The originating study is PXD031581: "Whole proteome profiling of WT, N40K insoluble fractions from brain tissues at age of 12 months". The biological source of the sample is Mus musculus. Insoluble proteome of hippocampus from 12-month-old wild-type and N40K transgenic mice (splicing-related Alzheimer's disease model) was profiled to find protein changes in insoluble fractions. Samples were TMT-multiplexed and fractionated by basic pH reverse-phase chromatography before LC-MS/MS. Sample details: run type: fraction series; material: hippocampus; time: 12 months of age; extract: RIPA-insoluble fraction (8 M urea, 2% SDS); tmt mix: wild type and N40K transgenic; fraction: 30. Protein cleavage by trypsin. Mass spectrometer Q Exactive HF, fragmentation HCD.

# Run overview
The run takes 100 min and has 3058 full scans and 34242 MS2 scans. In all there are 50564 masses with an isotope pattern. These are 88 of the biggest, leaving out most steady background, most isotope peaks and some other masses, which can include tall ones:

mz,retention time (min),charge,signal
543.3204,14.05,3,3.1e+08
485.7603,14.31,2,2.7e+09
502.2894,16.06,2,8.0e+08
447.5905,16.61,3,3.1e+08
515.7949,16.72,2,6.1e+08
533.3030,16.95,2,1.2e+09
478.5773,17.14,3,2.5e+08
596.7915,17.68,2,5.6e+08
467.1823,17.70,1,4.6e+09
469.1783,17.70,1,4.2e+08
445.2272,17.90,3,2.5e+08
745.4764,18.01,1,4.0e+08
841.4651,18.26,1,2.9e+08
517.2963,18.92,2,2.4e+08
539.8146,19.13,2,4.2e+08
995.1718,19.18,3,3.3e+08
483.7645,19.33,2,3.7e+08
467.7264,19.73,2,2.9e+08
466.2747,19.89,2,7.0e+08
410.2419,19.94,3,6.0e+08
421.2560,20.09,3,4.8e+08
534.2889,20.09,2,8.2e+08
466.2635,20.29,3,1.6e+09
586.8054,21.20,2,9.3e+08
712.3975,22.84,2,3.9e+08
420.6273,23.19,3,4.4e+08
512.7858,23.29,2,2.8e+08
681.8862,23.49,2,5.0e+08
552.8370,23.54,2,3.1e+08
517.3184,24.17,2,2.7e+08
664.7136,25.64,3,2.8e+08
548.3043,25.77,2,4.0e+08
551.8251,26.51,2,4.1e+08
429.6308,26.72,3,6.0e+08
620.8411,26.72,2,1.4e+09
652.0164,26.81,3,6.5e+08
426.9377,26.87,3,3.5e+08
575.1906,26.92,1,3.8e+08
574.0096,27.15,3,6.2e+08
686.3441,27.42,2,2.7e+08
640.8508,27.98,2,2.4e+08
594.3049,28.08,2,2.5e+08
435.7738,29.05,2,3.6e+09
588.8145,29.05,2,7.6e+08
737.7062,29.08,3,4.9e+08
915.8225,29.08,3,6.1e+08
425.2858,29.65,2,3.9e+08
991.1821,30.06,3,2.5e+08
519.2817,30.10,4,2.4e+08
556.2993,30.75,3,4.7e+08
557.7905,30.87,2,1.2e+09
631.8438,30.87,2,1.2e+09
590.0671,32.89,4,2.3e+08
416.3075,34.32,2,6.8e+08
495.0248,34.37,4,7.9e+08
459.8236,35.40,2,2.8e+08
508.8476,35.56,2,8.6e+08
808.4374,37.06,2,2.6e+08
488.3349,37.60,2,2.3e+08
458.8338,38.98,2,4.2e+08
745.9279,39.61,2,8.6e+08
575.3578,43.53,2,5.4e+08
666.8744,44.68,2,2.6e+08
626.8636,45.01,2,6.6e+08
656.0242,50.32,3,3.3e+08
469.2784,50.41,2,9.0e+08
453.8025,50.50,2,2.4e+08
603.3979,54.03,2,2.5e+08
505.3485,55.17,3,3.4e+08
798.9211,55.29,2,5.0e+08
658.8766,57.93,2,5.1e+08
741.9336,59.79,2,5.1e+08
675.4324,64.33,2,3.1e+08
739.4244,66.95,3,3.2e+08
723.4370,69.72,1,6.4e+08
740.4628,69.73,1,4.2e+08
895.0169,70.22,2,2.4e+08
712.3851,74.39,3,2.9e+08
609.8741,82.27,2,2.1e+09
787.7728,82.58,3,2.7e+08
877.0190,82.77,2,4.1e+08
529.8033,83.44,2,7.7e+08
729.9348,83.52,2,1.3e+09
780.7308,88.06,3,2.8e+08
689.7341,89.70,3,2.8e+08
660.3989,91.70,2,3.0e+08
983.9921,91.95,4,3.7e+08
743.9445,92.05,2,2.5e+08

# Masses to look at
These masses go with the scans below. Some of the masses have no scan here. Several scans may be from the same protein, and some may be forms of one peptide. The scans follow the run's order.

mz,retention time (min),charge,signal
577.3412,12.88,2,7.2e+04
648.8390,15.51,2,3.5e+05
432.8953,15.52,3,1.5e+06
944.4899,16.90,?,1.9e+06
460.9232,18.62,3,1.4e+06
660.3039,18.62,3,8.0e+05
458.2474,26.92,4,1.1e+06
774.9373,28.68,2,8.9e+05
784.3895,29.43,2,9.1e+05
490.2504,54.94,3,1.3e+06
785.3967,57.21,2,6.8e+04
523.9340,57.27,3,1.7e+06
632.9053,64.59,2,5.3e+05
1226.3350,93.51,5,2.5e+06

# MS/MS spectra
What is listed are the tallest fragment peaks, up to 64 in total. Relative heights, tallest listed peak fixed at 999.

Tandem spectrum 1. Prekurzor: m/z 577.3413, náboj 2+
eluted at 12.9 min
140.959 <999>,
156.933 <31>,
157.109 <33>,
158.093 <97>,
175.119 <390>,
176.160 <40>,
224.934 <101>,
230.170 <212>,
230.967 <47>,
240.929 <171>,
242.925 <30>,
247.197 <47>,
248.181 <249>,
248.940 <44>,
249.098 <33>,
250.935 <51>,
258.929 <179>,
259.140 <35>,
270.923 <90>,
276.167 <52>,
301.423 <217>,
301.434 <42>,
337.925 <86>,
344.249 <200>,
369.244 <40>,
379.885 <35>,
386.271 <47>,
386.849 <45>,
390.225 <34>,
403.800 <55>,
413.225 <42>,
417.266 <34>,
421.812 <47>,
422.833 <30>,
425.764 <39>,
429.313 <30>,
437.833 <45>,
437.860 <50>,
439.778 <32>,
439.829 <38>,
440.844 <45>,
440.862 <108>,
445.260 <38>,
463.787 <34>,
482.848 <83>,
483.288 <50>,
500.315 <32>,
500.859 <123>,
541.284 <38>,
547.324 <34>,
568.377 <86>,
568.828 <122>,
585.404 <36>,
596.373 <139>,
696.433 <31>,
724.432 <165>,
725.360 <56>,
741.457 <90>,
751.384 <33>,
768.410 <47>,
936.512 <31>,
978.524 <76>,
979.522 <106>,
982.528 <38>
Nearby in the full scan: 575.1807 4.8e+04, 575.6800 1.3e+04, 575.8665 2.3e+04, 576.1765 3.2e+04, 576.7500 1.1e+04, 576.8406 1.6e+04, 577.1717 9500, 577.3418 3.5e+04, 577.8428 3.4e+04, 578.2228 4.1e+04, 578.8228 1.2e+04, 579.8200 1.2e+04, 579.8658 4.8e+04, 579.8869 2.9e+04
Explained peaks: 175.119 (y1), 230.170 (tag ion), 724.432 (b4-NH3), 596.373 (b3-NH3), 568.828 (precursor-NH3(2+)), 158.093 (y1-NH3), 741.457 (b4), 276.167 (y2), 483.288 (b2-NH3), 768.410 (y6), 386.271 (b1), 413.225 (y3), 541.284 (y4), 585.404 (a3), 259.140 (y2-NH3), 157.109 (y1-H2O), 751.384 (y6-NH3), 500.315 (b2)
Sequence: (tmt)-RNIQHTR, 99%
From: Protein mono-ADP-ribosyltransferase PARP4 (Parp4, E9PYK3)

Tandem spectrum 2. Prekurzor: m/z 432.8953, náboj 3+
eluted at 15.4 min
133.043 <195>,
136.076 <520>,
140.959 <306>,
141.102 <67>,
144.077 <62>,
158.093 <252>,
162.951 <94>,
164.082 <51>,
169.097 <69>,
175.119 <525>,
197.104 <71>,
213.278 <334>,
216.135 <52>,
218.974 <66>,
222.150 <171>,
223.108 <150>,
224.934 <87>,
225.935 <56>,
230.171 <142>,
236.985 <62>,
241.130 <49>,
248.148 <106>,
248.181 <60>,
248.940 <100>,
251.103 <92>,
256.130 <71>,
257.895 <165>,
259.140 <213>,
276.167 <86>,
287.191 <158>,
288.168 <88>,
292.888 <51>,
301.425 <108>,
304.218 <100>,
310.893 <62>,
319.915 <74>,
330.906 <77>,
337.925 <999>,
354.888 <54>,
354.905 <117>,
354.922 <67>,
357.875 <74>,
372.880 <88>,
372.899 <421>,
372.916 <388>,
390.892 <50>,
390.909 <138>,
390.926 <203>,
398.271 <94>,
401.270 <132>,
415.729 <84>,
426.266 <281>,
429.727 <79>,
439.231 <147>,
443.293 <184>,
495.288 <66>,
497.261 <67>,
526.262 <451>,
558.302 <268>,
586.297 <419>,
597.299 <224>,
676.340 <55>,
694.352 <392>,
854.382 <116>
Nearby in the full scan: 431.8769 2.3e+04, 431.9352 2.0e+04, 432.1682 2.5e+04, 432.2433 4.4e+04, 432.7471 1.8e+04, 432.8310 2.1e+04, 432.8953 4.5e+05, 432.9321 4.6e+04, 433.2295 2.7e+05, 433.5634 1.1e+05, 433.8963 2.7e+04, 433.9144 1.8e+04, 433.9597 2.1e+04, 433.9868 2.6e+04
Explained peaks: 175.119 (y1), 136.076 (Y immonium), 526.262 (y4), 586.297 (b3-NH3), 694.352 (y6), 426.266 (b2-NH3), 158.093 (y1-NH3), 597.299 (y5), 259.140 (y2-NH3), 133.043 (C(cam) immonium), 443.293 (b2), 222.150 (b2(2+)), 287.191 (b1), 223.108 (internal-SY-CO), 439.231 (y3), 230.171 (tag ion), 854.382 (y7), 251.103 (internal-SY), 276.167 (y2), 429.727 (b6(2+)), 256.130 (internal-PAS), 169.097 (internal-PA), 141.102 (internal-PA-CO), 676.340 (y6-H2O)
Sequence: (tmt)-GRC(cam)PASYTR, 99%
From: Sorbin and SH3 domain-containing protein 2 (Sorbs2, Q3UTJ2)

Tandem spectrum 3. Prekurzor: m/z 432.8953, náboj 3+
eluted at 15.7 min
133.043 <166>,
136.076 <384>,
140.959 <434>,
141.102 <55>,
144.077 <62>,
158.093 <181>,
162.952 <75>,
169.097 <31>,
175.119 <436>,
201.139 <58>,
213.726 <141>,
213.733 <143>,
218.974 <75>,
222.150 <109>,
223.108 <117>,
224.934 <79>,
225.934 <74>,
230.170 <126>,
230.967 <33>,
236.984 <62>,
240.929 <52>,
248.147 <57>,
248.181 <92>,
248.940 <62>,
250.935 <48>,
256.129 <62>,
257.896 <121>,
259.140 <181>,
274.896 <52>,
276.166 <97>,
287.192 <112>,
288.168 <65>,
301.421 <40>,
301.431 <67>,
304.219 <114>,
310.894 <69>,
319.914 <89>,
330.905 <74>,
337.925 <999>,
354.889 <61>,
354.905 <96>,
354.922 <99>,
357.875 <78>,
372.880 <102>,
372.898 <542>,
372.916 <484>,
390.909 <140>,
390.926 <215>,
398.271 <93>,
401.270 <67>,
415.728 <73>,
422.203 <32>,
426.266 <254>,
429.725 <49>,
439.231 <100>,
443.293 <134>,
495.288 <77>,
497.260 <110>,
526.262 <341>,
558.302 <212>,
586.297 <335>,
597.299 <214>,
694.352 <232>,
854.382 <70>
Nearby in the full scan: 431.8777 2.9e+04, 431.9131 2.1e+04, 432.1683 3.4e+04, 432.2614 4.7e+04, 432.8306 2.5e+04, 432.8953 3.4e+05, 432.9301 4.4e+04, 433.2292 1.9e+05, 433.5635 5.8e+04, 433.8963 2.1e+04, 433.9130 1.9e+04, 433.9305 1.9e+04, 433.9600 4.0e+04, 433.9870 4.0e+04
Same precursor as scan 2 and at about the same time. Shared peaks include scan 2's b6(2+), y1, y2, y3, y4, y5, y6 and y7.
Explained peaks: 175.119 (y1), 136.076 (Y immonium), 526.262 (y4), 586.297 (b3-NH3), 426.266 (b2-NH3), 694.352 (y6), 597.299 (y5), 259.140 (y2-NH3), 158.093 (y1-NH3), 133.043 (C(cam) immonium), 443.293 (b2), 230.170 (tag ion), 287.192 (b1), 222.150 (b2(2+)), 439.231 (y3), 276.166 (y2), 854.382 (y7), 256.129 (internal-PAS), 429.725 (b6(2+)), 422.203 (y3-NH3)
Sequence: (tmt)-GRC(cam)PASYTR, 99%
From: Sorbin and SH3 domain-containing protein 2 (Sorbs2, Q3UTJ2)

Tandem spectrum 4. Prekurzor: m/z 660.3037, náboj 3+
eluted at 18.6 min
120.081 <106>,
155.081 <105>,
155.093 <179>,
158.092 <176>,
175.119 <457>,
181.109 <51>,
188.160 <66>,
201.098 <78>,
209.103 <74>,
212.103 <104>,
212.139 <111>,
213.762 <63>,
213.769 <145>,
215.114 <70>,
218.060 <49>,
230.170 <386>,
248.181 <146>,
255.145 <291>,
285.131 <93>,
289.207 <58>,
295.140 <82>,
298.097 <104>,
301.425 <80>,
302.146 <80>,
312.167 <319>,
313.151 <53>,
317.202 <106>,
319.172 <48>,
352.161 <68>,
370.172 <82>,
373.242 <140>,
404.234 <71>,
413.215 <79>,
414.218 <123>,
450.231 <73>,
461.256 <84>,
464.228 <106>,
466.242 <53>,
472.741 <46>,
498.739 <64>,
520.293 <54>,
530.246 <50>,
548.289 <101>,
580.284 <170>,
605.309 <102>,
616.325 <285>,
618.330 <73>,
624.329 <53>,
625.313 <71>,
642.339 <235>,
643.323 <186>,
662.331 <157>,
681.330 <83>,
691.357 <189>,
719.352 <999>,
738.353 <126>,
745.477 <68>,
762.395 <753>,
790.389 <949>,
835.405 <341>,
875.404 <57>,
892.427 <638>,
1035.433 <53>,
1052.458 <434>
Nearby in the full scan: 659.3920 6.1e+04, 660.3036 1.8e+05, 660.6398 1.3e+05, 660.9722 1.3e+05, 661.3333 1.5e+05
Explained peaks: 719.352 (b7), 790.389 (b8), 762.395 (a8), 892.427 (y10), 175.119 (y1), 1052.458 (y11), 230.170 (tag ion), 835.405 (y9), 691.357 (a7), 158.092 (y1-NH3), 580.284 (y6), 662.331 (b6), 738.353 (y8), 464.228 (b9(2+)), 317.202 (b1), 120.081 (F immonium), 155.081 (internal-GP), 212.103 (internal-GPG), 298.097 (internal-HC(cam)), 605.309 (b5), 548.289 (b4), 461.256 (b3), 681.330 (y7), 370.172 (internal-PGTGG), 302.146 (y3-NH3), 209.103 (internal-AH), 404.234 (b2), 289.207 (a1), 875.404 (y10-NH3), 520.293 (a4), 1035.433 (y11-NH3), 313.151 (internal-GPGT), 466.242 (y4), 181.109 (internal-AH-CO), 218.060 (internal-C(cam)G), 319.172 (y3)
Sequence: (tmt)-SSGSGGGAHC(cam)GPGTGGFGSR, 99%

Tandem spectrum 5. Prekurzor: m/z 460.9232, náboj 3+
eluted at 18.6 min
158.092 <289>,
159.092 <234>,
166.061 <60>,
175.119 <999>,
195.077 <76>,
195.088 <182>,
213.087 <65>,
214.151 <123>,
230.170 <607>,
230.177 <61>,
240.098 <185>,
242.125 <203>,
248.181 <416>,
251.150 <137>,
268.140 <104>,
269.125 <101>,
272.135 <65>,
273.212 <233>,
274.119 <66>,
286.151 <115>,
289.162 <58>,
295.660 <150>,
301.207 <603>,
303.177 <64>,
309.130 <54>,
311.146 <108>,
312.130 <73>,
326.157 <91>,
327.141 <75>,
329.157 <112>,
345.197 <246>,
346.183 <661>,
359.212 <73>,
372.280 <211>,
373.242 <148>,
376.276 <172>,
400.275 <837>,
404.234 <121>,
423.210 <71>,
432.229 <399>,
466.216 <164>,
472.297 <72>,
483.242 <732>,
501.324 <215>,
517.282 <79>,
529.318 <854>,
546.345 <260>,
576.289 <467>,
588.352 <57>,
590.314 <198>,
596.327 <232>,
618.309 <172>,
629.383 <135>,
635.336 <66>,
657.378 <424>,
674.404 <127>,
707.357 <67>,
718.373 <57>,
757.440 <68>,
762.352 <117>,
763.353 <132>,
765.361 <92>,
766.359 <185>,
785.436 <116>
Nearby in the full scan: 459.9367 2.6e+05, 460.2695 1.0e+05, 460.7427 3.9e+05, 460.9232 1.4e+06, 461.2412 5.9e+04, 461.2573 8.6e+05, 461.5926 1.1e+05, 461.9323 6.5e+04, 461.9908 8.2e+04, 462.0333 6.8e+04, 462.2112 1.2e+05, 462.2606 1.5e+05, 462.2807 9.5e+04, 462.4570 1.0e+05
Explained peaks: 175.119 (y1), 529.318 (b3), 400.275 (b2), 483.242 (y4), 346.183 (y3), 230.170 (tag ion), 301.207 (b1), 657.378 (b4), 158.092 (y1-NH3), 273.212 (a1), 596.327 (y5), 501.324 (a3), 372.280 (a2), 242.125 (y4(2+)), 195.088 (internal-HG), 466.216 (y4-NH3), 251.150 (internal-LH), 629.383 (a4), 785.436 (b5), 329.157 (y3-NH3), 757.440 (a5), 707.357 (y6-NH3), 272.135 (y2-NH3), 289.162 (y2), 309.130 (internal-HGN)
Sequence: (tmt)-AVEQQLHGNR, 99%
From: Protein mono-ADP-ribosyltransferase PARP4 (Parp4, E9PYK3)

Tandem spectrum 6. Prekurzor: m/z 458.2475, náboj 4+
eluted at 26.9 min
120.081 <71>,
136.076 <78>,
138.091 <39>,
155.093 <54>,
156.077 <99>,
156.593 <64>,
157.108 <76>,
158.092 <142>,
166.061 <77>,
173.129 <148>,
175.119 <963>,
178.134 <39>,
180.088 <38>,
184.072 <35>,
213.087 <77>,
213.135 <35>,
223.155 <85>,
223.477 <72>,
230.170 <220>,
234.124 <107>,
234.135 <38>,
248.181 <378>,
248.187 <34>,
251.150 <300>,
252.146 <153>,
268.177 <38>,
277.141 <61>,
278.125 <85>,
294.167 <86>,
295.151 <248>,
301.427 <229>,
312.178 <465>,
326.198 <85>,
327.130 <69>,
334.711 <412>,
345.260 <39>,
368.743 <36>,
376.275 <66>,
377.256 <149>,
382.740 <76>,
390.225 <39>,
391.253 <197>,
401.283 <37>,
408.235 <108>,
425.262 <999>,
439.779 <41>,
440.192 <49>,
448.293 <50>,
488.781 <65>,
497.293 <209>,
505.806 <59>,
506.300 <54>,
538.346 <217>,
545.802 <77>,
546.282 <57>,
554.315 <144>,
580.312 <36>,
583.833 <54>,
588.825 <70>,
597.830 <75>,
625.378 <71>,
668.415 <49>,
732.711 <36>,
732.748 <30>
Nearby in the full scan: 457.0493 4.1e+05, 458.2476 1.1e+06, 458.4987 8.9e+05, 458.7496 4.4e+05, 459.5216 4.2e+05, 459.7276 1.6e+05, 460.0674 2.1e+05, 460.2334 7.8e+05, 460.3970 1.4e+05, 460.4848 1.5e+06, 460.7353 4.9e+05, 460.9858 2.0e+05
Explained peaks: 425.262 (y3), 175.119 (y1), 312.178 (y2), 334.711 (b4-H3PO4(2+)), 251.150 (internal-LH), 295.151 (y2-NH3), 230.170 (tag ion), 538.346 (y4), 497.293 (b7-H3PO4(2+)), 391.253 (b5-H3PO4(2+)), 554.315 (b8-H3PO4(2+)), 158.092 (y1-NH3), 408.235 (y3-NH3), 294.167 (y2-H2O), 223.155 (internal-LH-CO), 213.087 (internal-PD), 157.108 (y1-H2O), 597.830 (b9-H3PO4(2+)), 625.378 (y5), 327.130 (internal-PDN), 156.593 (y2(2+)), 546.282 (b7(2+)), 668.415 (b4-H3PO4), 439.779 (b6-H3PO4(2+)), 213.135 (y3(2+))
Sequence: (tmt)-RRGS(ph)LPDNSILHR, 98%
From: Sorbin and SH3 domain-containing protein 2 (Sorbs2, Q3UTJ2)

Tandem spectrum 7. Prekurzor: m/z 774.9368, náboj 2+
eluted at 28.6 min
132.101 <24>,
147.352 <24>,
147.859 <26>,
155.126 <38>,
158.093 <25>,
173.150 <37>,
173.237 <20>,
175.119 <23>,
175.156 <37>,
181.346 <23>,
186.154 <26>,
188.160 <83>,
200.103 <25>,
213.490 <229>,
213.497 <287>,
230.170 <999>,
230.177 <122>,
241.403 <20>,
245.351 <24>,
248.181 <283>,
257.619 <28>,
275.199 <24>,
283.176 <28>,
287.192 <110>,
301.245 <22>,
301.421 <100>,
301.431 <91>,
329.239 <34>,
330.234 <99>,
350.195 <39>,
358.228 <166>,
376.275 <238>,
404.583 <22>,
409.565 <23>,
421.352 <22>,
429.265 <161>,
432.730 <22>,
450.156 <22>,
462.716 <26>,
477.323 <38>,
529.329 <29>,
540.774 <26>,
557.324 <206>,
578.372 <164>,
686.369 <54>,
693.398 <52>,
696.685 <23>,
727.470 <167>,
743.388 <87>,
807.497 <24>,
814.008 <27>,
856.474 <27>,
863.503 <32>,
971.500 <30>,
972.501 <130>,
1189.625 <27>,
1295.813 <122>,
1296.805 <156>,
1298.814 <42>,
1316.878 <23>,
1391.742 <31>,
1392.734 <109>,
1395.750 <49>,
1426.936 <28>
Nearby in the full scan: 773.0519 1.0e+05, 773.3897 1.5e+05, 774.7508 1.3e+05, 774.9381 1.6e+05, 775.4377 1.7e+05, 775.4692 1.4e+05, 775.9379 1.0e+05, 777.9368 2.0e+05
Explained peaks: 230.170 (tag ion), 376.275 (y1), 557.324 (b4), 358.228 (b2), 578.372 (y3), 429.265 (b3), 287.192 (b1), 330.234 (a2), 743.388 (b6), 686.369 (b5), 693.398 (y4), 477.323 (y2), 863.503 (y6), 971.500 (b8), 529.329 (a4), 856.474 (b7)
Sequence: (tmt)-GAAQEGLDTTK(tmt), 99%
From: Perilipin-4 (Plin4, A0A571BEC9)

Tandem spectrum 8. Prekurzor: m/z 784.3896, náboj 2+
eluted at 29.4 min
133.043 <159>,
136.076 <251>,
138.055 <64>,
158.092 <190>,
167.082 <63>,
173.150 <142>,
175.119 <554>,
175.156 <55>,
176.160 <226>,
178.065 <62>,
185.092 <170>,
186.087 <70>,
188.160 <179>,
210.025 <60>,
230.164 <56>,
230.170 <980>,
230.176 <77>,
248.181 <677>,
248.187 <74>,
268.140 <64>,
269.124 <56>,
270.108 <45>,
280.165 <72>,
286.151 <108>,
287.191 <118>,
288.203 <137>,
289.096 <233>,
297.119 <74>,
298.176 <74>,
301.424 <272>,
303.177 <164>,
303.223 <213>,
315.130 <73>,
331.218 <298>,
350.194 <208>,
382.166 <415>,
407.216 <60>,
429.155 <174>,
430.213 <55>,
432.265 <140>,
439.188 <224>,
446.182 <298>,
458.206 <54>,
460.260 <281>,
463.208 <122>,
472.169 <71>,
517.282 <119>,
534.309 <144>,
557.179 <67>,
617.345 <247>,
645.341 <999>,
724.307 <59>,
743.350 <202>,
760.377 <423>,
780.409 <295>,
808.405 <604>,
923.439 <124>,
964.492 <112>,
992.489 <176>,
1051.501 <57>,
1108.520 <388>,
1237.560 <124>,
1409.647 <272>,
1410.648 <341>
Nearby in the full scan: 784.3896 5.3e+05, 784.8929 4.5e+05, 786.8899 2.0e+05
Explained peaks: 645.341 (b4), 230.170 (tag ion), 808.405 (b5), 175.119 (y1), 760.377 (y6), 1108.520 (y9), 446.182 (y3-NH3), 331.218 (b1), 780.409 (a5), 460.260 (b2), 136.076 (Y immonium), 617.345 (a4), 289.096 (internal-C(cam)Q), 303.223 (a1), 743.350 (y6-NH3), 158.092 (y1-NH3), 992.489 (b7), 185.092 (internal-PS), 303.177 (y2), 133.043 (C(cam) immonium), 432.265 (a2), 1237.560 (y10), 923.439 (y7), 463.208 (y3), 517.282 (b3), 964.492 (a7), 286.151 (y2-NH3), 297.119 (internal-EGQ-H2O), 298.176 (internal-PSI), 315.130 (internal-EGQ), 280.165 (internal-PSI-H2O), 186.087 (internal-GQ), 167.082 (internal-PS-H2O), 1051.501 (y8), 458.206 (internal-PSIC(cam))
Sequence: (tmt)-TEGQYPSIC(cam)QR, 99%
From: Protein mono-ADP-ribosyltransferase PARP4 (Parp4, E9PYK3)

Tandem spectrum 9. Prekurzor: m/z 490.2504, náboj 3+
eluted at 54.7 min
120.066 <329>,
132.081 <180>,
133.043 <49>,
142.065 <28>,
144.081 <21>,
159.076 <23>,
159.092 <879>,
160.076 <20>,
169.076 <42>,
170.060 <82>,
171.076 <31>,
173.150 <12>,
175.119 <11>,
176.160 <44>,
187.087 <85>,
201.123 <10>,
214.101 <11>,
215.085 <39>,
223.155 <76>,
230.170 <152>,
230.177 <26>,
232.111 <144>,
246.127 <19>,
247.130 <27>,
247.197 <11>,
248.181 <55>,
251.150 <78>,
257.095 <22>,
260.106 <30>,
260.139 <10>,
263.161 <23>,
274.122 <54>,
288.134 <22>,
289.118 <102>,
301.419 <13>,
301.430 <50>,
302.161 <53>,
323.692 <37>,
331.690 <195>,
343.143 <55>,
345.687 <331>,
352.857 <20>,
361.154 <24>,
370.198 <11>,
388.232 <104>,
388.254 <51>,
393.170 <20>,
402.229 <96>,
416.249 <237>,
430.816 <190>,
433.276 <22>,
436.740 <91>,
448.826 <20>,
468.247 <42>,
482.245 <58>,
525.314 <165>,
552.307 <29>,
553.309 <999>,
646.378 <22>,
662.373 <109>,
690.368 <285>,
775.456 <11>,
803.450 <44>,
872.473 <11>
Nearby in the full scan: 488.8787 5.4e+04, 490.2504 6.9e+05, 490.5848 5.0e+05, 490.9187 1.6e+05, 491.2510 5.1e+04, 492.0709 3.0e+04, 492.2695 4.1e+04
Explained peaks: 553.309 (b2), 159.092 (W immonium), 345.687 (b3(2+)), 120.066 (y1), 690.368 (b3), 416.249 (b1), 525.314 (a2), 230.170 (tag ion), 232.111 (internal-C(cam)V-CO), 662.373 (a3), 402.229 (b4(2+)), 251.150 (internal-HI), 223.155 (internal-HI-CO), 482.245 (b5(2+)), 343.143 (internal-C(cam)VT-H2O), 274.122 (internal-IC(cam)), 388.254 (a1), 133.043 (C(cam) immonium), 803.450 (b4), 260.106 (internal-C(cam)V), 361.154 (internal-C(cam)VT), 288.134 (y2-H2O), 246.127 (internal-IC(cam)-CO), 775.456 (a4), 201.123 (internal-VT)
Sequence: (tmt)-WHHIC(cam)VTWT, 98%
From: Neuronal pentraxin-1 (Nptx1, Q62443)

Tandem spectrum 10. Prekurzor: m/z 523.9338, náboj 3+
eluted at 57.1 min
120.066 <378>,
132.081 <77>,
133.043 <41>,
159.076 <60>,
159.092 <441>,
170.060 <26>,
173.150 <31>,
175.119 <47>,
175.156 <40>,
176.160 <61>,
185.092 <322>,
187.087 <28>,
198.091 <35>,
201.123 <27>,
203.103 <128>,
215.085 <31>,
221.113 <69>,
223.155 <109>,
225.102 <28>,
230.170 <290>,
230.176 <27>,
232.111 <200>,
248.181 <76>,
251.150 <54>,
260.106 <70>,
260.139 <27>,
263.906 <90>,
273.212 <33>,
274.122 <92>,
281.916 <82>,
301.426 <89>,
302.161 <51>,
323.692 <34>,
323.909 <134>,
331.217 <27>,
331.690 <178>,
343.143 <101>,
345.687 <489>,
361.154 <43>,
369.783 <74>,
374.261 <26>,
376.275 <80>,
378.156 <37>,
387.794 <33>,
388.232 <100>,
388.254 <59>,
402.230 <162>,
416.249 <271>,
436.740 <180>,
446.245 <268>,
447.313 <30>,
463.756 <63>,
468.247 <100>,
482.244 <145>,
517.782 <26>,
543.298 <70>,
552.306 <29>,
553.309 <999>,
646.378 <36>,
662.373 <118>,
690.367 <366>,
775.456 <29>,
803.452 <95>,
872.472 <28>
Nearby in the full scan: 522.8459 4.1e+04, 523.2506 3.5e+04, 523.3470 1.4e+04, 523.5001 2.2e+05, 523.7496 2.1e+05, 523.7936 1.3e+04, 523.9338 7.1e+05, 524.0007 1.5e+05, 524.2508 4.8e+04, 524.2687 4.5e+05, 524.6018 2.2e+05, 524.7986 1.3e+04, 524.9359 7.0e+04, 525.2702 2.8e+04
Against scan 9, this peptide measures about 101.05 Da heavier. Recurring here: that scan's b1, b2, b3, b3(2+), b4, b4(2+), b5(2+) and y1.
Explained peaks: 553.309 (b2), 345.687 (b3(2+)), 159.092 (W immonium), 120.066 (y1), 690.367 (b3), 230.170 (tag ion), 416.249 (b1), 232.111 (internal-C(cam)V-CO), 402.230 (b4(2+)), 482.244 (b5(2+)), 203.103 (y2-H2O), 662.373 (a3), 223.155 (internal-HI-CO), 343.143 (internal-C(cam)VT-H2O), 803.452 (b4), 274.122 (internal-IC(cam)), 260.106 (internal-C(cam)V), 221.113 (y2), 388.254 (a1), 251.150 (internal-HI), 361.154 (internal-C(cam)VT), 133.043 (C(cam) immonium), 775.456 (a4), 201.123 (internal-VT)
Sequence: (tmt)-WHHIC(cam)VTWTT, 99%
From: Neuronal pentraxin-1 (Nptx1, Q62443)

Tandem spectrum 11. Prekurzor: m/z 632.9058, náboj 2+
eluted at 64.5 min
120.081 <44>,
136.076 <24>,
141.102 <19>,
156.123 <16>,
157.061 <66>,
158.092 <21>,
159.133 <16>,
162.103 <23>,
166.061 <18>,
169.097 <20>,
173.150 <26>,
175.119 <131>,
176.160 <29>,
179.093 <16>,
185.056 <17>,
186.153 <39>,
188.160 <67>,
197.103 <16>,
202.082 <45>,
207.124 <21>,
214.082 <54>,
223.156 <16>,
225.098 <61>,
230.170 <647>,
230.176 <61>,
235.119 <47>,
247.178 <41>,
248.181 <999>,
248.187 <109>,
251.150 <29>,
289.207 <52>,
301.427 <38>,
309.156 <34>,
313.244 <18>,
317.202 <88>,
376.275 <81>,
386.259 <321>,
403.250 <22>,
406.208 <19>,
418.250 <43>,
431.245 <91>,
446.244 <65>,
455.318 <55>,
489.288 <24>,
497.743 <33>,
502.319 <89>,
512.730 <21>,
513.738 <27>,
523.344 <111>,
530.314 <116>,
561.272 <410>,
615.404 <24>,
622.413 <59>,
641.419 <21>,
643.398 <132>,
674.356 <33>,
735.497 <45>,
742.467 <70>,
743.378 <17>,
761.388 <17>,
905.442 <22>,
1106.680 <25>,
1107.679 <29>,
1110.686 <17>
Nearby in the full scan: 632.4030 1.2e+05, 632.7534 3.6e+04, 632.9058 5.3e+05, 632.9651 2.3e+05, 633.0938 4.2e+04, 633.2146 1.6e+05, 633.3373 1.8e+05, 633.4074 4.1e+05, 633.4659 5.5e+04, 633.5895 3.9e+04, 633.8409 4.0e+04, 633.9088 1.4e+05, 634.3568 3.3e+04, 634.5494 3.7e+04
Explained peaks: 230.170 (tag ion), 643.398 (b4), 530.314 (b3), 523.344 (y2), 431.245 (b2), 502.319 (a3), 317.202 (b1), 376.275 (y1), 742.467 (b5), 622.413 (y3), 289.207 (a1), 735.497 (y4), 120.081 (F immonium), 615.404 (a4), 403.250 (a2)
Sequence: (tmt)-SNVLVFK(tmt), 99%
From: Heat shock 70 kDa protein 14 (Hspa14, Q99M31)

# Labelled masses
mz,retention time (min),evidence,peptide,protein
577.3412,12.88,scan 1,(tmt)-RNIQHTR,Parp4
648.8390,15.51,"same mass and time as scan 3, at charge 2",(tmt)-GRC(cam)PASYTR,Sorbs2
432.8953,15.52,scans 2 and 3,(tmt)-GRC(cam)PASYTR,Sorbs2
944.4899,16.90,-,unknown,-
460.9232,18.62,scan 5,(tmt)-AVEQQLHGNR,Parp4
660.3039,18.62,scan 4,(tmt)-SSGSGGGAHC(cam)GPGTGGFGSR,-
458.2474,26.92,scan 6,(tmt)-RRGS(ph)LPDNSILHR,Sorbs2
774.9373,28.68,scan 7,(tmt)-GAAQEGLDTTK(tmt),Plin4
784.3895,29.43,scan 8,(tmt)-TEGQYPSIC(cam)QR,Parp4
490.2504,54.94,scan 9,(tmt)-WHHIC(cam)VTWT,Nptx1
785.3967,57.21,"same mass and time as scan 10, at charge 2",(tmt)-WHHIC(cam)VTWTT,Nptx1
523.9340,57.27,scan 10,(tmt)-WHHIC(cam)VTWTT,Nptx1
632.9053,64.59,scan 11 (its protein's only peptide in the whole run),(tmt)-SNVLVFK(tmt),Hspa14 (rests on one peptide)
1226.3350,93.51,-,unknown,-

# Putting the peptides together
- Scans 1, 5 and 8: 3 peptides of Protein mono-ADP-ribosyltransferase PARP4 (Parp4, E9PYK3). These scans cover residues 985-991, 1303-1312 and 1925-1935 of its 1969 residues.
- Scans 2, 3 and 6: 2 peptides of Sorbin and SH3 domain-containing protein 2 (Sorbs2, Q3UTJ2). These scans cover residues 738-746 and 826-838 of its 1180 residues.
- Scans 9 and 10: 2 peptides of Neuronal pentraxin-1 (Nptx1, Q62443). These scans cover residues 312-321 of its 432 residues.